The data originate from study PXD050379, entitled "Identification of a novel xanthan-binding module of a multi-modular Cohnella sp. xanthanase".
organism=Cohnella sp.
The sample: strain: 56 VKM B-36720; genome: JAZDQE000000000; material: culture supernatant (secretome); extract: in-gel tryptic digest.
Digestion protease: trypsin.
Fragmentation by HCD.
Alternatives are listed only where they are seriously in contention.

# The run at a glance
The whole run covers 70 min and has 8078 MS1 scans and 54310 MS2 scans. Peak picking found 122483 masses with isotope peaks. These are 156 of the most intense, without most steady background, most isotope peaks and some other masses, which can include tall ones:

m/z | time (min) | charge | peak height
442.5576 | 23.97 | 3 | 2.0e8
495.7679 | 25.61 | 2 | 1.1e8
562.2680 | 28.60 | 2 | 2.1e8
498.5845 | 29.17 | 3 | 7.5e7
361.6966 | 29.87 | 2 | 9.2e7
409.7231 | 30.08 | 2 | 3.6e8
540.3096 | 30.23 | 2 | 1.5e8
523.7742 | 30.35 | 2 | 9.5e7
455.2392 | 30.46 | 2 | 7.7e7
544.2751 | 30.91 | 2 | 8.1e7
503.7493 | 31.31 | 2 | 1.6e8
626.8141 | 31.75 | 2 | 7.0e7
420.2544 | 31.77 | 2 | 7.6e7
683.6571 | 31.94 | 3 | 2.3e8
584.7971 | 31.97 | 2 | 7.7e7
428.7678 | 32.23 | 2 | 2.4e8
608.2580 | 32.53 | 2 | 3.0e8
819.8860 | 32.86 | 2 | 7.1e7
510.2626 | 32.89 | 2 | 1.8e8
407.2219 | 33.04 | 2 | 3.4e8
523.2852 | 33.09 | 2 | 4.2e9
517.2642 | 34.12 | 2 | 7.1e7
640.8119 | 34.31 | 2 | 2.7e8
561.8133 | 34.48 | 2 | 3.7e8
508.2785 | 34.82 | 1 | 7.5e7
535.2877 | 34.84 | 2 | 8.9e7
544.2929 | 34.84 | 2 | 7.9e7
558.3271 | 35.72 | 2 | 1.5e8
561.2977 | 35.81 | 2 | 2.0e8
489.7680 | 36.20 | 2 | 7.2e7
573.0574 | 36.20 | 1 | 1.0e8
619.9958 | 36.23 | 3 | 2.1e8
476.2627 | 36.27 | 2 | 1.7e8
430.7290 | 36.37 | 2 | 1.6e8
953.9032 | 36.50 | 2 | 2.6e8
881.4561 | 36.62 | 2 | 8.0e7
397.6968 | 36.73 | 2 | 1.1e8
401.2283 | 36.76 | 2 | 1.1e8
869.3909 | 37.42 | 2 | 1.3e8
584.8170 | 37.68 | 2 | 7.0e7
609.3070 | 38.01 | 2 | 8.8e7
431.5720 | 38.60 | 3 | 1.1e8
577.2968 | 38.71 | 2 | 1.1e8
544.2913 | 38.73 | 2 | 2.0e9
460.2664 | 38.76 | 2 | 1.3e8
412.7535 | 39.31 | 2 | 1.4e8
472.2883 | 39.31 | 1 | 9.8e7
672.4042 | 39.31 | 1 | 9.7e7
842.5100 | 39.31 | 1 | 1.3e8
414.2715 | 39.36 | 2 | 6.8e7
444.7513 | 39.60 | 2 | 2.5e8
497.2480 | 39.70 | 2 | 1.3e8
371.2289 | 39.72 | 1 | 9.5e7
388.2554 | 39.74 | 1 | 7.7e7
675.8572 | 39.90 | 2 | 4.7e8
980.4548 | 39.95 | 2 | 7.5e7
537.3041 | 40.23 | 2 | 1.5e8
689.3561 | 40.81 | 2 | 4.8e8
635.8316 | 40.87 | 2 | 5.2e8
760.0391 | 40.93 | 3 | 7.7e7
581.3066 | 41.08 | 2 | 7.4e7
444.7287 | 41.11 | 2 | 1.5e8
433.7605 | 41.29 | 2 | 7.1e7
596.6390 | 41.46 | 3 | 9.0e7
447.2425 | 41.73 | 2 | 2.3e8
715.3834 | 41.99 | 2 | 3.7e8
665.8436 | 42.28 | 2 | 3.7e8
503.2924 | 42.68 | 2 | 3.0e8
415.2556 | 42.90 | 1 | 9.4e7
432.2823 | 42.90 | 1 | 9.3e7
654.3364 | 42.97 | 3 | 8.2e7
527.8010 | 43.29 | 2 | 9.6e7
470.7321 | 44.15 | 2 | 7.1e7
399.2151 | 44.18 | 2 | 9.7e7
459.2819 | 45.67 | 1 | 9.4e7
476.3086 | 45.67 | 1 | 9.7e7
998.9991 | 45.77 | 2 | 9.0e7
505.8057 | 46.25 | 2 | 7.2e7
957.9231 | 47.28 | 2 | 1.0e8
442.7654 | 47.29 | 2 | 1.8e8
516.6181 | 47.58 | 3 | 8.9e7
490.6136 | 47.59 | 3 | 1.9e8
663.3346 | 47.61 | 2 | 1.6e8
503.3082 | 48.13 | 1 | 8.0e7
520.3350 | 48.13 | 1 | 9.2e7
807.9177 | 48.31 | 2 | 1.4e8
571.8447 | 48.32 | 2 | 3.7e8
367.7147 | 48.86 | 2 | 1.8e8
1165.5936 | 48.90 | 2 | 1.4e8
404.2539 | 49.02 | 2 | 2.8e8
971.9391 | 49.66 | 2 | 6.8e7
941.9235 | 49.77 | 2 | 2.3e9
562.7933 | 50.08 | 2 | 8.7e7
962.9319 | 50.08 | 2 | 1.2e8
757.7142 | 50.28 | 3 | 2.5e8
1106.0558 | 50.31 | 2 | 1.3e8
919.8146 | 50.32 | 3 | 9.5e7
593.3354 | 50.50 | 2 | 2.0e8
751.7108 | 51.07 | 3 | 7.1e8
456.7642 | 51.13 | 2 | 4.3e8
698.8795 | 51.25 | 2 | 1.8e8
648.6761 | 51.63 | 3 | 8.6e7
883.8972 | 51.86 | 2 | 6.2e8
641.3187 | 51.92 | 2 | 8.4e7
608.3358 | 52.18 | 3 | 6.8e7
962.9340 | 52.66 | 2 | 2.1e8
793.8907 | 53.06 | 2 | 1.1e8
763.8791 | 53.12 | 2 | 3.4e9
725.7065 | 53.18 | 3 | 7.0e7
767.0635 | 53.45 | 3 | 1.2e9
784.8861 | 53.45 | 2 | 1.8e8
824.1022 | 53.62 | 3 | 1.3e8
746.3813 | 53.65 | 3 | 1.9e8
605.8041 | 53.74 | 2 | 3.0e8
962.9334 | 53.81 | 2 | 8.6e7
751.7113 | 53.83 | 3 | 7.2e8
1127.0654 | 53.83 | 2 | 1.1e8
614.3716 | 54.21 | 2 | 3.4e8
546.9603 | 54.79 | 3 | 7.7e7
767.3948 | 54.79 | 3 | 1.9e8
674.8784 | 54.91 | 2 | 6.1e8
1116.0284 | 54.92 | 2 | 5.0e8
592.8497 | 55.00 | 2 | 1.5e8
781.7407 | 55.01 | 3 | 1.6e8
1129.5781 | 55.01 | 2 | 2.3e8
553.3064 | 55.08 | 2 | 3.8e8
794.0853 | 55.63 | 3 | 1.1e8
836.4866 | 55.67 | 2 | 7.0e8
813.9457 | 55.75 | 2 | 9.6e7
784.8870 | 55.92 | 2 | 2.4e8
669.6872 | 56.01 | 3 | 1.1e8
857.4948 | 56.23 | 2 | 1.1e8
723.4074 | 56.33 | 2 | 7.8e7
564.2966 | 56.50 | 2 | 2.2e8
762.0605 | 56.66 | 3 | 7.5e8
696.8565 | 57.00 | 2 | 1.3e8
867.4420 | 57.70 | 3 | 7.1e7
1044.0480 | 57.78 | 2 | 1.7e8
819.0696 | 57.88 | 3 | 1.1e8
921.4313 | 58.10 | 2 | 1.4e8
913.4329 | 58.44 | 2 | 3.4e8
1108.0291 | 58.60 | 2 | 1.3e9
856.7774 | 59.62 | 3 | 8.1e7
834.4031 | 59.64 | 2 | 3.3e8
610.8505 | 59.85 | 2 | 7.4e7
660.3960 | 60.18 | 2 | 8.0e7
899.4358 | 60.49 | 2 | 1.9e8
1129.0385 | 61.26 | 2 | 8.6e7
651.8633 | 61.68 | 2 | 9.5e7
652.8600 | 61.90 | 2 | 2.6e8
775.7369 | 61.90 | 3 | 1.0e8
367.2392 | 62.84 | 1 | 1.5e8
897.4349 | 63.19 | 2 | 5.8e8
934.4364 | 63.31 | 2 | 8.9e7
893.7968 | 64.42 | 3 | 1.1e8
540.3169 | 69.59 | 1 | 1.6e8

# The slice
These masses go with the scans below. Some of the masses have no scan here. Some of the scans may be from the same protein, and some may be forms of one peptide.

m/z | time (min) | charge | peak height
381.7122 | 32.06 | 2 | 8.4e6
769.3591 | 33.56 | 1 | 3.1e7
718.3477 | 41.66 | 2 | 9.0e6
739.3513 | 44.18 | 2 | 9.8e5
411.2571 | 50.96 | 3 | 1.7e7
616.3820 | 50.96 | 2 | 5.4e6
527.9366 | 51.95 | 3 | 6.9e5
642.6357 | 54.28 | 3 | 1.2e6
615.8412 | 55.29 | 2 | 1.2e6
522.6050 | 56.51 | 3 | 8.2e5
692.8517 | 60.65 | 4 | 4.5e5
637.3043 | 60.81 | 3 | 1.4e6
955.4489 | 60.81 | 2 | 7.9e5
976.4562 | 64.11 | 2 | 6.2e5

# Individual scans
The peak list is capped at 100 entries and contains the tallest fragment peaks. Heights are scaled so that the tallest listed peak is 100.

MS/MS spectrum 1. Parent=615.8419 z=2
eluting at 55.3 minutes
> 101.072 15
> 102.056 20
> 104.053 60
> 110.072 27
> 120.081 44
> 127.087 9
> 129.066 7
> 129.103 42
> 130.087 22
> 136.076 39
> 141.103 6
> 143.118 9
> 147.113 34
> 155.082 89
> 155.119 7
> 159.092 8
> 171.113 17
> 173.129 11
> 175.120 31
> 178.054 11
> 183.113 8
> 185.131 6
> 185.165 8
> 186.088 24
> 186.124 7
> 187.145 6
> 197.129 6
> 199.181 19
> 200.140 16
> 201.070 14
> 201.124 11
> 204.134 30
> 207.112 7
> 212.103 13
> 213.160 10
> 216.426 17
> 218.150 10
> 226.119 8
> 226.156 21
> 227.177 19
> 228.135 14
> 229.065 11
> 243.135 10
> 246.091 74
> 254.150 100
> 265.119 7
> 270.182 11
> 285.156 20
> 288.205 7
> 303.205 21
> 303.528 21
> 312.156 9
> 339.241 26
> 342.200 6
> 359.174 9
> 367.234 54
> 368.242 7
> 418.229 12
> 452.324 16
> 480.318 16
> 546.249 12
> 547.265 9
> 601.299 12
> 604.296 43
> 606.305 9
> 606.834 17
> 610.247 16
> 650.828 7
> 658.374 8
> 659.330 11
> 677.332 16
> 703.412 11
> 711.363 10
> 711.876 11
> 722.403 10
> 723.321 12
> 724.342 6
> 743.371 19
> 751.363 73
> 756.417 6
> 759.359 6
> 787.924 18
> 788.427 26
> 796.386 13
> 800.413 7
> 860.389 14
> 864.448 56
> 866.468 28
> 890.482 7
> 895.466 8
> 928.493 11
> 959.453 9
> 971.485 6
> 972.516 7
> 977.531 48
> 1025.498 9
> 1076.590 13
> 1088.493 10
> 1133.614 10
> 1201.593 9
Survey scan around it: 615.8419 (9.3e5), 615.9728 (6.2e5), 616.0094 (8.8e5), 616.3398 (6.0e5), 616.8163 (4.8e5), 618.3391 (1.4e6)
Peptide: PGVLLFGEDVGK
Match confidence: 0.99
Competing matches: n/a
Fragment assignments: y1 147.11, y2 204.13, y3 303.21, y4 418.23, y6 604.30, y7 751.36, y8 864.45, y9 977.53, y10 1076.59, y11 1133.61, b2 155.08, b3 254.15, b4 367.23, b5 480.32, y1-H2O 129.10, y1-NH3 130.09, y2-H2O 186.12, a2 127.09, a3 226.16, a4 339.24, a5 452.32, prec-H2O(2+) 606.83, int GVL 270.18, E immonium 102.06, F immonium 120.08

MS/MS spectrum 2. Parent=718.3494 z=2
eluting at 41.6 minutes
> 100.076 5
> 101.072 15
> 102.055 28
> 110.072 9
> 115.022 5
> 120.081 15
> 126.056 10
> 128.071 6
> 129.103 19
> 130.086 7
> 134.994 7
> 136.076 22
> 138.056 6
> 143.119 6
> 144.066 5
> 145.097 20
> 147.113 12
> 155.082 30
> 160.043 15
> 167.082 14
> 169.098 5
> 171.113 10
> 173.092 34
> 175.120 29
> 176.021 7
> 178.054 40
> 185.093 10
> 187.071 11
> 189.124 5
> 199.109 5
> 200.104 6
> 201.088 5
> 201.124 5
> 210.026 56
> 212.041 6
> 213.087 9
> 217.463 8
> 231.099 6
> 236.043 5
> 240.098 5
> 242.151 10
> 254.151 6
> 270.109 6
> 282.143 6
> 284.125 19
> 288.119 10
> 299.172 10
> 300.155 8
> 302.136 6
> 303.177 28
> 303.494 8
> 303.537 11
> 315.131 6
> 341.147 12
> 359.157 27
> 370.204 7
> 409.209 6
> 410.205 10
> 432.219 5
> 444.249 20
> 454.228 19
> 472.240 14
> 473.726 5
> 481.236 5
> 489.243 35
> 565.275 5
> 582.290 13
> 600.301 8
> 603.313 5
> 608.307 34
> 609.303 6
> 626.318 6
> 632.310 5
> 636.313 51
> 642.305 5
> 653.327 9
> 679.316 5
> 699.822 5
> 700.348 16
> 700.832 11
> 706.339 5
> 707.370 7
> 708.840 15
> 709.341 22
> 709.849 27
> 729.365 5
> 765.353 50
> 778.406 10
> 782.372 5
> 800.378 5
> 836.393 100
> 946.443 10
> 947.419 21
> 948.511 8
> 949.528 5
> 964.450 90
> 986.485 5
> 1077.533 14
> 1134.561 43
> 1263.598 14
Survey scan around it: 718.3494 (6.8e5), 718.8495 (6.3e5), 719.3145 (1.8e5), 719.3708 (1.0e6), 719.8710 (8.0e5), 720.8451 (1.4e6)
Peptide: ATEGLQAEFGEQR
Match confidence: 0.99
Competing matches: n/a
Fragment assignments: y1 175.12, y2 303.18, y3 432.22, y4 489.24, y5 636.31, y6 765.35, y7 836.39, y8 964.45, y9 1077.53, y10 1134.56, y11 1263.60, y11(2+) 632.31, b2 173.09, b3 302.14, b4 359.16, b5 472.24, b6 600.30, b8 800.38, y8-H2O 946.44, y8-NH3 947.42, y8-H2O(2+) 473.73, b2-H2O 155.08, b3-H2O 284.13, b4-H2O 341.15, b5-H2O 454.23, b6-H2O 582.29, b7-H2O 653.33, b8-H2O 782.37, a2 145.10, a5 444.25, prec-H2O(2+) 709.34, int GL-CO 143.12, int GL 171.11, int EG 187.07, int QA 200.10, int AE 201.09, int TE-H2O 213.09, int TE 231.10, int LQ 242.15, int TEG-H2O 270.11, int EGL-H2O 282.14, int TEG 288.12, int GLQ 299.17, int EGL 300.16, int GEQ 315.13, Q immonium 101.07, E immonium 102.06, F immonium 120.08

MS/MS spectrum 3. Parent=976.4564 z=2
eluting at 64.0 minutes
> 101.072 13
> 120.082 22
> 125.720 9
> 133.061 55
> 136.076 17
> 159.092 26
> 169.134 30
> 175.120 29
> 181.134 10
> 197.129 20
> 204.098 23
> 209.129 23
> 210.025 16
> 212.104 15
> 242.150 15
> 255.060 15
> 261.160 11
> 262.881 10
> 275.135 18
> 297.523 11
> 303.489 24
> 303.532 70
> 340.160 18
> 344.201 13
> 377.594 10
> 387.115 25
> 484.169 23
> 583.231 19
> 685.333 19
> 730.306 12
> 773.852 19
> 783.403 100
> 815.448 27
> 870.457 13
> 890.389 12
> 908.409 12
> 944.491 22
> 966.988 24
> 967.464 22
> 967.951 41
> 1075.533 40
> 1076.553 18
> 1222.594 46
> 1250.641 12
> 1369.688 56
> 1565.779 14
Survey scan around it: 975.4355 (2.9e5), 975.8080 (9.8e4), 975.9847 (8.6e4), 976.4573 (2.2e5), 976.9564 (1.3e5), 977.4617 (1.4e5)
Peptide: [Acetyl]-DNDPVFFMEHLNLYR
Match confidence: 0.70
Competing matches: n/a
Fragment assignments: y1 175.12, y6 815.45, y7 944.49, y8 1075.53, y9 1222.59, y10 1369.69, y10(2+) 685.33, y12 1565.78, y12(2+) 783.40, b3 387.12, b4 484.17, b5 583.23, b6 730.31, b2-NH3 255.06, prec-H2O(2+) 967.46, prec-NH3(2+) 967.95, int PV-CO 169.13, int PV 197.13, F immonium 120.08, Y immonium 136.08

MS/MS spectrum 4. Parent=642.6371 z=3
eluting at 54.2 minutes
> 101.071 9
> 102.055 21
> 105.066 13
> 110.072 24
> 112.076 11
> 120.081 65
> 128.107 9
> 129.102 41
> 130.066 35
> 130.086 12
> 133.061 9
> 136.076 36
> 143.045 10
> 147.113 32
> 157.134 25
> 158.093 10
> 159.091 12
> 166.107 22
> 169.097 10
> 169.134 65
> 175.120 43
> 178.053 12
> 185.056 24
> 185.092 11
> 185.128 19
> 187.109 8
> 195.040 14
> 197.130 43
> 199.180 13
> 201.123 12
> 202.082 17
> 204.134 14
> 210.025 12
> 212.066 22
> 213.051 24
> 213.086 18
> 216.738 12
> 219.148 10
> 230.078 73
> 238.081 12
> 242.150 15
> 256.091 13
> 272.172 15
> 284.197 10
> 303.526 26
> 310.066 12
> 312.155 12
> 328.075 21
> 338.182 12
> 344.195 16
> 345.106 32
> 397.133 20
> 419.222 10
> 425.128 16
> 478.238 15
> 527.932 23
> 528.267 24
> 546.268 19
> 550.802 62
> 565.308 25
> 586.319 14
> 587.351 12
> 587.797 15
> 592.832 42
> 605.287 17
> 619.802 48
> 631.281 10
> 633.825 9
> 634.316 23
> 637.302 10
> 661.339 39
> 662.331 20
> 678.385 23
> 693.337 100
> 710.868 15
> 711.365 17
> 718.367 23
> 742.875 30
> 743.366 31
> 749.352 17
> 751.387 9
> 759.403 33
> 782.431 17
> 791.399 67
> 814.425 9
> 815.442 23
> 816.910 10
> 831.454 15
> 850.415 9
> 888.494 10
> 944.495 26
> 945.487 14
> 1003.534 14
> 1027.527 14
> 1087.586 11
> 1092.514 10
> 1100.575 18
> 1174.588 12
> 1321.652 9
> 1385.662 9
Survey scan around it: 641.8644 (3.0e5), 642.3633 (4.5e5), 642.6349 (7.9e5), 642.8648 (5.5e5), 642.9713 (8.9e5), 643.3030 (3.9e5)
Peptide: DNDPVFFM[Oxidation]EHLNLYR
Match confidence: 0.99
Competing matches: n/a
Fragment assignments: y1 175.12, y2 338.18, y4 565.31, y5 678.39, y6 815.44, y7 944.50, y8(2+) 546.27, y9(2+) 619.80, y10 1385.66, y10(2+) 693.34, y11(2+) 742.88, y12(2+) 791.40, y12(3+) 527.93, b2 230.08, b3 345.11, y1-NH3 158.09, y8-CH4SO 1027.53, y10-CH4SO(2+) 661.34, y11-CH4SO(2+) 710.87, y12-CH4SO(2+) 759.40, b2-H2O 212.07, b2-NH3 213.05, b3-NH3 328.08, b4-NH3 425.13, a2 202.08, int DPV 312.16, int PVF 344.20, E immonium 102.06, H immonium 110.07, F immonium 120.08, Y immonium 136.08, y12(3+) 13C 528.27, y11-CH4SO(2+) 13C 711.37

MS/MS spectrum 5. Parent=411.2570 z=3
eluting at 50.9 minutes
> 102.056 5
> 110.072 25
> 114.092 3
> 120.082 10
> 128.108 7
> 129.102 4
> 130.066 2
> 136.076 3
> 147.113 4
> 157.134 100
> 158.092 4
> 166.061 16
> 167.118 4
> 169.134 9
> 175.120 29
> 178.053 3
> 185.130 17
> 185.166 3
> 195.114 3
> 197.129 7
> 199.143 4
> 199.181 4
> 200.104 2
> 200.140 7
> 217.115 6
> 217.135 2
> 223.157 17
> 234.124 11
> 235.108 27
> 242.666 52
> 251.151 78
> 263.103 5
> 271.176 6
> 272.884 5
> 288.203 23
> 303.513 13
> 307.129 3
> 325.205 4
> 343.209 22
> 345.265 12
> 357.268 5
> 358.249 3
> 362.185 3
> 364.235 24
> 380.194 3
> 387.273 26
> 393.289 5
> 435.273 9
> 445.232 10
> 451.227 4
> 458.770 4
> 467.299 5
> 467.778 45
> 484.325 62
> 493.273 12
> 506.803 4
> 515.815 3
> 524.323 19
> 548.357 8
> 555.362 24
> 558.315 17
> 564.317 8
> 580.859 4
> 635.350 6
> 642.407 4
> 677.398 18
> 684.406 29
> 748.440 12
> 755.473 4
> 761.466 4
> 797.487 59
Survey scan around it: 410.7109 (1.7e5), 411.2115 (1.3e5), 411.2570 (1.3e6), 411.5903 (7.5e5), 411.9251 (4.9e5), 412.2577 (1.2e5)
Peptide: AILHLEAPVLR
Match confidence: 0.99
Competing matches: n/a
Fragment assignments: y1 175.12, y2 288.20, y3 387.27, y4 484.33, y4(2+) 242.67, y5 555.36, y6 684.41, y7 797.49, y8(2+) 467.78, y9(2+) 524.32, y10(2+) 580.86, b2 185.13, b4 435.27, b5 548.36, b6 677.40, b7 748.44, y1-NH3 158.09, y2-NH3 271.18, y4-NH3 467.30, y8-H2O(2+) 458.77, b2-H2O 167.12, a2 157.13, int PV-CO 169.13, int PV 197.13, int LH-CO 223.16, int LH 251.15, int HLE-H2O 362.19, int ILH 364.24, int HLE 380.19, int HLEA 451.23, E immonium 102.06, H immonium 110.07

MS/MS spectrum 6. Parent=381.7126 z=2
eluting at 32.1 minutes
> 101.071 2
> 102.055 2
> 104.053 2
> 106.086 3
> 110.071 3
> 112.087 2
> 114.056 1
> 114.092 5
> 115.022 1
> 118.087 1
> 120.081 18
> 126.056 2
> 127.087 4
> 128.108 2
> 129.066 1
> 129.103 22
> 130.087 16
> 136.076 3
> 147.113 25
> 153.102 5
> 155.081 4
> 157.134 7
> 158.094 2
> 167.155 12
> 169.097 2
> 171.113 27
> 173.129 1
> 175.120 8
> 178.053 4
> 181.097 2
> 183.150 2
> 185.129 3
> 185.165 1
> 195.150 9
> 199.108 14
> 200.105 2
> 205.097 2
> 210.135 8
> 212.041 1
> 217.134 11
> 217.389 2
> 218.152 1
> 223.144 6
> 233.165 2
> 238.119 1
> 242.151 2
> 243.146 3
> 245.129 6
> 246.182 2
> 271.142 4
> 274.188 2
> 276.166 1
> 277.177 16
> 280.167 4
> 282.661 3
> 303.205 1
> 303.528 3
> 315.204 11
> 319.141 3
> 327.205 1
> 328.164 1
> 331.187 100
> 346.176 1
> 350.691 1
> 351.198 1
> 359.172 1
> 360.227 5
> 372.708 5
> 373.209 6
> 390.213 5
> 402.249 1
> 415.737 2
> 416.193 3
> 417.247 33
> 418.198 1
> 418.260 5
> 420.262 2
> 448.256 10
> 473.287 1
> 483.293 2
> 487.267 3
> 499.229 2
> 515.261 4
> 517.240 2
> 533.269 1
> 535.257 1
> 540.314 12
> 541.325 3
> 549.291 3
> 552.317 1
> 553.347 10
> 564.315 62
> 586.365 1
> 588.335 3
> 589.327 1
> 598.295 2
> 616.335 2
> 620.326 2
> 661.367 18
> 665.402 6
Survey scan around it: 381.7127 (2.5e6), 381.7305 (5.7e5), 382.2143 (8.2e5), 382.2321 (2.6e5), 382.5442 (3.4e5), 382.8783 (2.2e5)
Peptide: TPFGGGVK
Match confidence: 0.99
Competing matches: n/a
Fragment assignments: y1 147.11, y2 246.18, y3 303.21, y4 360.23, y5 417.25, y6 564.32, y6(2+) 282.66, y7 661.37, y7(2+) 331.19, b2 199.11, b3 346.18, b6 517.24, y1-H2O 129.10, y1-NH3 130.09, b2-H2O 181.10, b3-H2O 328.16, b6-H2O 499.23, b7-H2O 598.30, a2 171.11, prec-H2O(2+) 372.71, int FG 205.10, int PF-CO 217.13, int PF 245.13, int GGGV 271.14, int FGGG 319.14, int PFGG 359.17, int PFGGG 416.19, int PFGGGV 515.26, F immonium 120.08

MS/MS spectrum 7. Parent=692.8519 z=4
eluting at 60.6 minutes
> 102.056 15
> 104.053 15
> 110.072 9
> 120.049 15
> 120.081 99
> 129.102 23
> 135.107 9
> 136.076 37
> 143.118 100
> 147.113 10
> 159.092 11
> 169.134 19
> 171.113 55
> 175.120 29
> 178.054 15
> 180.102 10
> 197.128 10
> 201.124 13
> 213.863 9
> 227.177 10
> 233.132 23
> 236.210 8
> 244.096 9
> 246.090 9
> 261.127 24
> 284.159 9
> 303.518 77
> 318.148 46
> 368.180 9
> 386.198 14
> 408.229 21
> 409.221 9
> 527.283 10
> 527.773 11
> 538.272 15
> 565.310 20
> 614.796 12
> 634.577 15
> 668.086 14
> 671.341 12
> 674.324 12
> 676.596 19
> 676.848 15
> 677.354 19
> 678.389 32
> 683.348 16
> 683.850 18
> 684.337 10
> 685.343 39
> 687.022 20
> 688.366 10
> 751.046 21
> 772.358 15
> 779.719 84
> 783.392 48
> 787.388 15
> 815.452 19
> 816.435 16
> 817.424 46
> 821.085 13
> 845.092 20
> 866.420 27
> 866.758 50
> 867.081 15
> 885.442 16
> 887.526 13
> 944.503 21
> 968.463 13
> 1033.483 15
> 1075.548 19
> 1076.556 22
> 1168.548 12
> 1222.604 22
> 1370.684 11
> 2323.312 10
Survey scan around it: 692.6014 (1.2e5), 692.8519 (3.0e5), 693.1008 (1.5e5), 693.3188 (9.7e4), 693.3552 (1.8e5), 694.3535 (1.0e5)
Peptide: GLM[Oxidation]ISAIRDNDPVFFMEHLNLYR picked at isotope +1
Match confidence: 0.95
Competing matches: n/a
Fragment assignments: y1 175.12, y4 565.31, y5 678.39, y6 815.45, y6(2+) 408.23, y7 944.50, y8 1075.55, y8(2+) 538.27, y9 1222.60, y10(2+) 685.34, y12(2+) 783.39, y16(2+) 1033.48, y19(3+) 779.72, y20(3+) 817.42, y21(3+) 866.42, b2 171.11, b3 318.15, b17-NH3(2+) 968.46, a2 143.12, prec-CH4SO(4+) 676.60, int PV-CO 169.13, int PV 197.13, int IS 201.12, int LM[Oxidation]-CO 233.13, int LM[Oxidation] 261.13, E immonium 102.06, M immonium 104.05, H immonium 110.07, F immonium 120.08, Y immonium 136.08, prec-CH4SO(4+) 13C 676.85, y21(3+) 13C 866.76, y8 13C 1076.56

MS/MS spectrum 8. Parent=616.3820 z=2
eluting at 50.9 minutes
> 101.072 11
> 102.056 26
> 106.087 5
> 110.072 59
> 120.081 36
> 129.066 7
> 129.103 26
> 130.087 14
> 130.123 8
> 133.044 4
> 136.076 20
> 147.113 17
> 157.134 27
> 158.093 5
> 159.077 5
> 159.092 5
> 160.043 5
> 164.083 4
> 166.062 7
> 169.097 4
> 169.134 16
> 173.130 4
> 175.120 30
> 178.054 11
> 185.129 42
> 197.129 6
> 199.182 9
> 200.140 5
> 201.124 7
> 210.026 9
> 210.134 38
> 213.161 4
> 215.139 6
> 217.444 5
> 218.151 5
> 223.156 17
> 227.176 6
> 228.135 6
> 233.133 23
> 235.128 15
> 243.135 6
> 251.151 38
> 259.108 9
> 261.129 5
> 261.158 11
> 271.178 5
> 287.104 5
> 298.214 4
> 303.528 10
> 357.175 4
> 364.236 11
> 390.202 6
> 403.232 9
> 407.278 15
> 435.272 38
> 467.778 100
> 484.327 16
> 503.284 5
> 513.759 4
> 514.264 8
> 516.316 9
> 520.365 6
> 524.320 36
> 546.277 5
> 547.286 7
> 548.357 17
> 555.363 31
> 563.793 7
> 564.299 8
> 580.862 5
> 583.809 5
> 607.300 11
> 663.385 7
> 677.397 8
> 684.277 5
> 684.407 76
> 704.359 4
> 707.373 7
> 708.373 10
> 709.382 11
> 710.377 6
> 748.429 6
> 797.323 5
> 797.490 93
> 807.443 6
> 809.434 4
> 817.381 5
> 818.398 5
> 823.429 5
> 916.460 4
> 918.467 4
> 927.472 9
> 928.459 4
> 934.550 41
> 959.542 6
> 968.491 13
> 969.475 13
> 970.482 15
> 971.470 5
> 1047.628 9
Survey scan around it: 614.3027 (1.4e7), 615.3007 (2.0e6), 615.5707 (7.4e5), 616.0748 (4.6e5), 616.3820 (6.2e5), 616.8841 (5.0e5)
The same neutral mass as scan 5, in a different charge state and at about the same time. Shared peaks include scan 5's y1, y4, y5, y6, y7, y8(2+), y9(2+) and y10(2+).
Peptide: AILHLEAPVLR
Match confidence: 0.99
Competing matches: n/a
Fragment assignments: y1 175.12, y4 484.33, y5 555.36, y6 684.41, y7 797.49, y8 934.55, y8(2+) 467.78, y9 1047.63, y9(2+) 524.32, y10(2+) 580.86, b2 185.13, b3 298.21, b4 435.27, b5 548.36, b6 677.40, y1-NH3 158.09, y2-NH3 271.18, a2 157.13, a4 407.28, a5 520.37, int AP 169.10, int PV-CO 169.13, int PV 197.13, int IL-CO 199.18, int VL 213.16, int LE-CO 215.14, int LH-CO 223.16, int IL 227.18, int LE 243.14, int LH 251.15, int ILH 364.24, E immonium 102.06, H immonium 110.07

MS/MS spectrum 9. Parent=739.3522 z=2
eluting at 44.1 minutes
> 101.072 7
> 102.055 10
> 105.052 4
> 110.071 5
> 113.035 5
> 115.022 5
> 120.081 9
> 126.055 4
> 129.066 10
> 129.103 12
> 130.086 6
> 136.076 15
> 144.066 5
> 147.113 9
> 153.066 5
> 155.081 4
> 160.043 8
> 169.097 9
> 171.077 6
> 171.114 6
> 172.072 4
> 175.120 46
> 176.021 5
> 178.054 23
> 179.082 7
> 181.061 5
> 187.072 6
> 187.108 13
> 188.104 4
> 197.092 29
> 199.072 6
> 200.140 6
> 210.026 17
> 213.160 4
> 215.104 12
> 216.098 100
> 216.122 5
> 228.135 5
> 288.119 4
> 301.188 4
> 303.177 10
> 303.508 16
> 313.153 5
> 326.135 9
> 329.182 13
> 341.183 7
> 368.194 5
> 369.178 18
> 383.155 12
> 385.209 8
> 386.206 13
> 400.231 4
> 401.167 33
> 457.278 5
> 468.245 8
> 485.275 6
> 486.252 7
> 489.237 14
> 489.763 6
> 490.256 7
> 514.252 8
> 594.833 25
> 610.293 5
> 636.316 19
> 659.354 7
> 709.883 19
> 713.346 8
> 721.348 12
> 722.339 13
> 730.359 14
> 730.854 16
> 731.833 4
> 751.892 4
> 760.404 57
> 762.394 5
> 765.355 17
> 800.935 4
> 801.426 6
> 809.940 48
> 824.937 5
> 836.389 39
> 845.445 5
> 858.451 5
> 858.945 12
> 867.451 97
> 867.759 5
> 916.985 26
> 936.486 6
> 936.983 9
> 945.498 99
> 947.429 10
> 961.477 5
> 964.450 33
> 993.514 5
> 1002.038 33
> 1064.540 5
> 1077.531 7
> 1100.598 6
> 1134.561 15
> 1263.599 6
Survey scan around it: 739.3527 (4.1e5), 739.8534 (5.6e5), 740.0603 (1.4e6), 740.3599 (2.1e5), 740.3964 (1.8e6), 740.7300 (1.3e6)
Compared with scan 2, the neutral mass is about 42.01 Da heavier. Recurring here: scan 2's y4, y5, y6, y7, y8, y9, y10 and y11. Shifted by that mass: scan 2's b2 to 215.10, b4 to 401.17, b5 to 514.25.
Peptide: [Acetyl]-ATEGLQAEFGEQR
Match confidence: 0.75
Competing matches: n/a
Fragment assignments: y1 175.12, y2 303.18, y4 489.24, y5 636.32, y6 765.36, y7 836.39, y8 964.45, y9 1077.53, y10 1134.56, y11 1263.60, b2 215.10, b4 401.17, b5 514.25, b7 713.35, y8-NH3 947.43, b2-H2O 197.09, b3-H2O 326.14, b4-H2O 383.16, a2 187.11, int TEG 288.12, Q immonium 101.07, E immonium 102.06, F immonium 120.08

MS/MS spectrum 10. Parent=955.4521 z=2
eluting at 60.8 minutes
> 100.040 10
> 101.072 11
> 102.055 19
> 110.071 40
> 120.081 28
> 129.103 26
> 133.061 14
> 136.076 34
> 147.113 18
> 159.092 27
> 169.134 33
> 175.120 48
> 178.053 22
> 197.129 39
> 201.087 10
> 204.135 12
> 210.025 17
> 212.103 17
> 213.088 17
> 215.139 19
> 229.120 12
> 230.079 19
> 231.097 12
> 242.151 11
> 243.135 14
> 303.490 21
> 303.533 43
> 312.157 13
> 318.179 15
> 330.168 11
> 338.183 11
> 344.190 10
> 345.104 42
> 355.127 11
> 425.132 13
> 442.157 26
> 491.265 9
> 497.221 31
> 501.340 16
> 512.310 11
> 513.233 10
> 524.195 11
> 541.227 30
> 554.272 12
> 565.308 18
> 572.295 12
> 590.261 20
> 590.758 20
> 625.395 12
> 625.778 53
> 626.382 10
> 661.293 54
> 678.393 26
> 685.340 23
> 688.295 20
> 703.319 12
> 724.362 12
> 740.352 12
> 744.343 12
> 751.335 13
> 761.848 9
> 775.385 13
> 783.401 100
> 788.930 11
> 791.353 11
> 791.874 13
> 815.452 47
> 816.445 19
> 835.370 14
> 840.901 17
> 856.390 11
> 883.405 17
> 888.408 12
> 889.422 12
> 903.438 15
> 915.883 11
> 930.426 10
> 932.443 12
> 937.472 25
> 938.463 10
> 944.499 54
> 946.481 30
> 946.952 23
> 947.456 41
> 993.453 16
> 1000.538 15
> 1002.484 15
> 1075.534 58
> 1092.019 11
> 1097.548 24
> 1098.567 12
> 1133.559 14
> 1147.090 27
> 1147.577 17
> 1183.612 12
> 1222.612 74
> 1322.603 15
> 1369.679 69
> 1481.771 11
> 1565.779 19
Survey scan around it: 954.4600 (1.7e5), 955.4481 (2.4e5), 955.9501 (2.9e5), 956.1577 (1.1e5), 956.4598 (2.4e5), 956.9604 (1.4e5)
Relative to scan 4, this peptide measures about 16.00 Da lighter. Shared peaks include that scan's b2, b3, y1, y2, y4, y5, y6 and y7. Moved by the same mass, divided by the ion's charge: that scan's y10 to 1369.68, y10(2+) to 685.34, y12(2+) to 783.40.
Peptide: DNDPVFFMEHLNLYR
Match confidence: 0.99
Competing matches: n/a
Fragment assignments: y1 175.12, y2 338.18, y4 565.31, y5 678.39, y6 815.45, y7 944.50, y8 1075.53, y9 1222.61, y10 1369.68, y10(2+) 685.34, y12 1565.78, y12(2+) 783.40, b2 230.08, b3 345.10, b4 442.16, b5 541.23, b6 688.30, b7 835.37, y14-NH3(2+) 889.42, b4-NH3 425.13, b5-NH3 524.20, a5 513.23, int PV-CO 169.13, int PV 197.13, int DP 213.09, int DPV 312.16, int PVFF 491.27, E immonium 102.06, H immonium 110.07, F immonium 120.08, Y immonium 136.08

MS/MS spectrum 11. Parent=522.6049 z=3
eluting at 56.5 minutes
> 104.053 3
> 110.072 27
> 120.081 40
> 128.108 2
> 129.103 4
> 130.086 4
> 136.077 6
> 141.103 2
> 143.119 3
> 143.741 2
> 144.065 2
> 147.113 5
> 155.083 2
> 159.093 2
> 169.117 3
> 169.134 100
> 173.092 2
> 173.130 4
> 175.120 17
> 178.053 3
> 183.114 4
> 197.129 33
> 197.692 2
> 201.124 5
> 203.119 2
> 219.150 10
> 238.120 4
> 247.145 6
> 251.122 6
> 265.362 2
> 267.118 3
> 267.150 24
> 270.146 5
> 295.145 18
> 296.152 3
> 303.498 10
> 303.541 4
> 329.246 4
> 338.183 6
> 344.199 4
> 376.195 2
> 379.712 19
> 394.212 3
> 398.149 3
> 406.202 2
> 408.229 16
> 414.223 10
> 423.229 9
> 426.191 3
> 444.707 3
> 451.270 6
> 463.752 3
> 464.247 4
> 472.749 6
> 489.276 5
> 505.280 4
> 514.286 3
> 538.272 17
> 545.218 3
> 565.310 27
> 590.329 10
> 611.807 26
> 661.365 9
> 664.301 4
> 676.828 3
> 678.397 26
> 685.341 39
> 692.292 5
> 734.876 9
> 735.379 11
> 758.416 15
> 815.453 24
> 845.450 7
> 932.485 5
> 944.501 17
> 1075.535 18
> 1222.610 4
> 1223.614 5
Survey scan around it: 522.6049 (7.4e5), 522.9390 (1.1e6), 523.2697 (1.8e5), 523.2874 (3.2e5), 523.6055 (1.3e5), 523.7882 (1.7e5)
Against scan 10, the neutral mass is about 344.10 Da lighter. Recurring here: scan 10's y2, y4, y5, y6, y7, y8, y9 and y10(2+). Shifted by that mass: that scan's b5 to 197.13 (b2 here), b6 to 344.20 (b3 here).
Peptide: PVFFMEHLNLYR
Match confidence: 0.99
Competing matches: n/a
Fragment assignments: y1 175.12, y2 338.18, y3 451.27, y4 565.31, y5 678.40, y6 815.45, y6(2+) 408.23, y7 944.50, y7(2+) 472.75, y8 1075.54, y8(2+) 538.27, y9 1222.61, y9(2+) 611.81, y10(2+) 685.34, y11(2+) 734.88, b2 197.13, b3 344.20, b7(2+) 444.71, y5-NH3 661.37, y7-H2O(2+) 463.75, y10-NH3(2+) 676.83, a2 169.13, int VF-CO 219.15, int VF 247.15, int FF-CO 267.15, int FF 295.15, int VFF 394.21, int MEH 398.15, int FMEH 545.22, M immonium 104.05, H immonium 110.07, F immonium 120.08, Y immonium 136.08, y11(2+) 13C 735.38, y9 13C 1223.61

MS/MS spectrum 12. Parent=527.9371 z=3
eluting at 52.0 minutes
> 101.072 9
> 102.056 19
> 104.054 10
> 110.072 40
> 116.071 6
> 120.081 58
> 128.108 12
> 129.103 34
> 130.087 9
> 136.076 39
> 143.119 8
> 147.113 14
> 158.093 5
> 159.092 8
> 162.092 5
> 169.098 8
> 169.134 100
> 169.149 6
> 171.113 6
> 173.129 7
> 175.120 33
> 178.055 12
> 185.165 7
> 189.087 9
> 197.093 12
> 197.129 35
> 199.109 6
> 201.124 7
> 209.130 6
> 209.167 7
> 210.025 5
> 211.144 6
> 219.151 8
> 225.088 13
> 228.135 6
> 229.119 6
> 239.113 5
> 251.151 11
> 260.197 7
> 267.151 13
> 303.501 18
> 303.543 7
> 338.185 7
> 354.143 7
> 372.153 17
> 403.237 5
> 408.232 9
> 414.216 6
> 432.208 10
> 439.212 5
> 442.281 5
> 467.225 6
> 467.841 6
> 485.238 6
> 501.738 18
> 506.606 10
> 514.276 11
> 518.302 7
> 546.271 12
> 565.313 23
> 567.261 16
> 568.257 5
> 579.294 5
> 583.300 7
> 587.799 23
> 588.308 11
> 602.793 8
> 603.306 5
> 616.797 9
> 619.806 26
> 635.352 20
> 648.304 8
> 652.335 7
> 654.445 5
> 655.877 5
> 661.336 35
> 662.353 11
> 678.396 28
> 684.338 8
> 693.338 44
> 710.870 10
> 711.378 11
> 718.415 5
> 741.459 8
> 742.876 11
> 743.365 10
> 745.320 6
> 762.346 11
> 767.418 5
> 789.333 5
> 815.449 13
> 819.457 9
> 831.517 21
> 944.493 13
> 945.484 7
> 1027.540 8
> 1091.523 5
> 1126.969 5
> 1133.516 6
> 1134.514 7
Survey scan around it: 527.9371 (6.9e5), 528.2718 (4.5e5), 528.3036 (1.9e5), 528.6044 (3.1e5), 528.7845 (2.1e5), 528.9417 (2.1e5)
Compared with scan 11, this peptide measures about 16.00 Da heavier. Recurring here: scan 11's b2, y1, y2, y4, y5, y6, y6(2+) and y7. Moved by the same mass, divided by the ion's charge: scan 11's y8 to 1091.52, y8(2+) to 546.27, y9(2+) to 619.81, y10(2+) to 693.34, y11(2+) to 742.88.
Peptide: PVFFM[Oxidation]EHLNLYR
Match confidence: 0.99
Competing matches: n/a
Fragment assignments: y1 175.12, y2 338.19, y4 565.31, y5 678.40, y6 815.45, y6(2+) 408.23, y7 944.49, y8 1091.52, y8(2+) 546.27, y9(2+) 619.81, y10(2+) 693.34, y11(2+) 742.88, b2 197.13, y1-NH3 158.09, y8-CH4SO 1027.54, y10-CH4SO(2+) 661.34, y10-H2O(2+) 684.34, y11-CH4SO(2+) 710.87, a2 169.13, prec-CH4SO(3+) 506.61, int LN 228.14, int HL 251.15, E immonium 102.06, M immonium 104.05, H immonium 110.07, F immonium 120.08, Y immonium 136.08, y11-CH4SO(2+) 13C 711.38

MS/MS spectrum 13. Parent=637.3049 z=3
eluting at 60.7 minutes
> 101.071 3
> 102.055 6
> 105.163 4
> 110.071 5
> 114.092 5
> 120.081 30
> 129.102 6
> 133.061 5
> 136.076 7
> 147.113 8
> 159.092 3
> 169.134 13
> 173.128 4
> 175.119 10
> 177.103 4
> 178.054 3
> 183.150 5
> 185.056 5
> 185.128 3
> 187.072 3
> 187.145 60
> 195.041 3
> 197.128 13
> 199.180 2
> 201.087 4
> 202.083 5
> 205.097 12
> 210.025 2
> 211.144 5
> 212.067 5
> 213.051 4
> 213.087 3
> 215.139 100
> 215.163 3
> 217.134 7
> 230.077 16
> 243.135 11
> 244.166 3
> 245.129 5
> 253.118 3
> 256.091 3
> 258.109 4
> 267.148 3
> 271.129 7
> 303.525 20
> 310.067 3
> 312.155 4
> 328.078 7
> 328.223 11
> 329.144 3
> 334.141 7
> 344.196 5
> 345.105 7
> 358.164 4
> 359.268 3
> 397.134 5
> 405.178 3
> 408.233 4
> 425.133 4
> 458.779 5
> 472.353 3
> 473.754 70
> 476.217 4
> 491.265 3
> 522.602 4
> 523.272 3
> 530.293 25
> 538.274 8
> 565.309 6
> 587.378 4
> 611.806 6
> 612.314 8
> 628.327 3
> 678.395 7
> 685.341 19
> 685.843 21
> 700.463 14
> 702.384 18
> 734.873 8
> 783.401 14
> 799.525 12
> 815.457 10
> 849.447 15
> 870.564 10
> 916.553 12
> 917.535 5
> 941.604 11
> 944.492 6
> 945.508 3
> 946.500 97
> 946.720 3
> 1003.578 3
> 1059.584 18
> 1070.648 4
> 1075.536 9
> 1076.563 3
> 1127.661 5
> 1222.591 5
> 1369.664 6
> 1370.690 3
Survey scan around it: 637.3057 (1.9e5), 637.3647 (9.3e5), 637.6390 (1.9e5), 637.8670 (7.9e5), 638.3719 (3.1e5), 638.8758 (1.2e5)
The same neutral mass as scan 10, in a different charge state and at about the same time. The peaks in common include scan 10's y5, y6, y7, y8, y9, y10, y10(2+) and y12(2+).
Peptide: DNDPVFFMEHLNLYR
Match confidence: 0.99
Competing matches: n/a
Fragment assignments: y1 175.12, y4 565.31, y5 678.40, y6 815.46, y6(2+) 408.23, y7 944.49, y8 1075.54, y8(2+) 538.27, y9 1222.59, y9(2+) 611.81, y10 1369.66, y10(2+) 685.34, y11(2+) 734.87, y12(2+) 783.40, y12(3+) 522.60, b2 230.08, b3 345.11, b2-H2O 212.07, b2-NH3 213.05, b3-NH3 328.08, b4-NH3 425.13, a2 202.08, int DPV 312.16, int PVF 344.20, int PVFF 491.27, E immonium 102.06, H immonium 110.07, F immonium 120.08, Y immonium 136.08, y9(2+) 13C 612.31, y10(2+) 13C 685.84
Apparently also in the isolation window: FGEAAVLDIIVK, charge 2, m/z 637.88; its peaks: y1 147.11, b2 205.10, b3 334.14, y3 359.27, b4 405.18, y4 472.35, b5 476.22, y5 587.38, y6 700.46, y7 799.53, y8 870.56, y9 941.60, y10 1070.65, y11 1127.66

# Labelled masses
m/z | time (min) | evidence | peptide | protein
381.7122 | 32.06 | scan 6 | TPFGGGVK | Alpha-ketoacid dehydrogenase subunit beta (A0ABT6TFT4)
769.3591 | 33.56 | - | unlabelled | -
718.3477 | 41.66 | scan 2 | ATEGLQAEFGEQR | Alpha-ketoacid dehydrogenase subunit beta (A0ABT6TFT4)
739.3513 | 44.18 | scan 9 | [Acetyl]-ATEGLQAEFGEQR (uncertain) | Alpha-ketoacid dehydrogenase subunit beta (A0ABT6TFT4), if the peptide is right
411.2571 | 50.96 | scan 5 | AILHLEAPVLR | Alpha-ketoacid dehydrogenase subunit beta (A0ABT6TFT4)
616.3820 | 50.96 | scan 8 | AILHLEAPVLR | Alpha-ketoacid dehydrogenase subunit beta (A0ABT6TFT4)
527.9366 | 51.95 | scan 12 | PVFFM[Oxidation]EHLNLYR | Alpha-ketoacid dehydrogenase subunit beta (A0ABT6TFT4)
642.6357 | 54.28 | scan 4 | DNDPVFFM[Oxidation]EHLNLYR | Alpha-ketoacid dehydrogenase subunit beta (A0ABT6TFT4)
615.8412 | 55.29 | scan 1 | PGVLLFGEDVGK | Alpha-ketoacid dehydrogenase subunit beta (A0ABT6TFT4)
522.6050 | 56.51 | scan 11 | PVFFMEHLNLYR | Alpha-ketoacid dehydrogenase subunit beta (A0ABT6TFT4)
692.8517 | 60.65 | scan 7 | GLM[Oxidation]ISAIRDNDPVFFMEHLNLYR picked at isotope +1 | Alpha-ketoacid dehydrogenase subunit beta (A0ABT6TFT4)
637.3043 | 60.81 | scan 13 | DNDPVFFMEHLNLYR | Alpha-ketoacid dehydrogenase subunit beta (A0ABT6TFT4)
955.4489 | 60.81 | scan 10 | DNDPVFFMEHLNLYR | Alpha-ketoacid dehydrogenase subunit beta (A0ABT6TFT4)
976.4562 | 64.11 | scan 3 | [Acetyl]-DNDPVFFMEHLNLYR (uncertain) | Alpha-ketoacid dehydrogenase subunit beta (A0ABT6TFT4), if the peptide is right

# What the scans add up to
- Scans 1, 2, 4, 5, 6, 7, 8, 10, 11, 12 and 13: 7 peptides of Alpha-ketoacid dehydrogenase subunit beta (KB449_11985, A0ABT6TFT4, Cohnella hashimotonis). These scans cover residues 22-33, 40-52, 117-124, 156-178 and 281-291 of its 325 residues. Scans 3 and 9 may belong here too.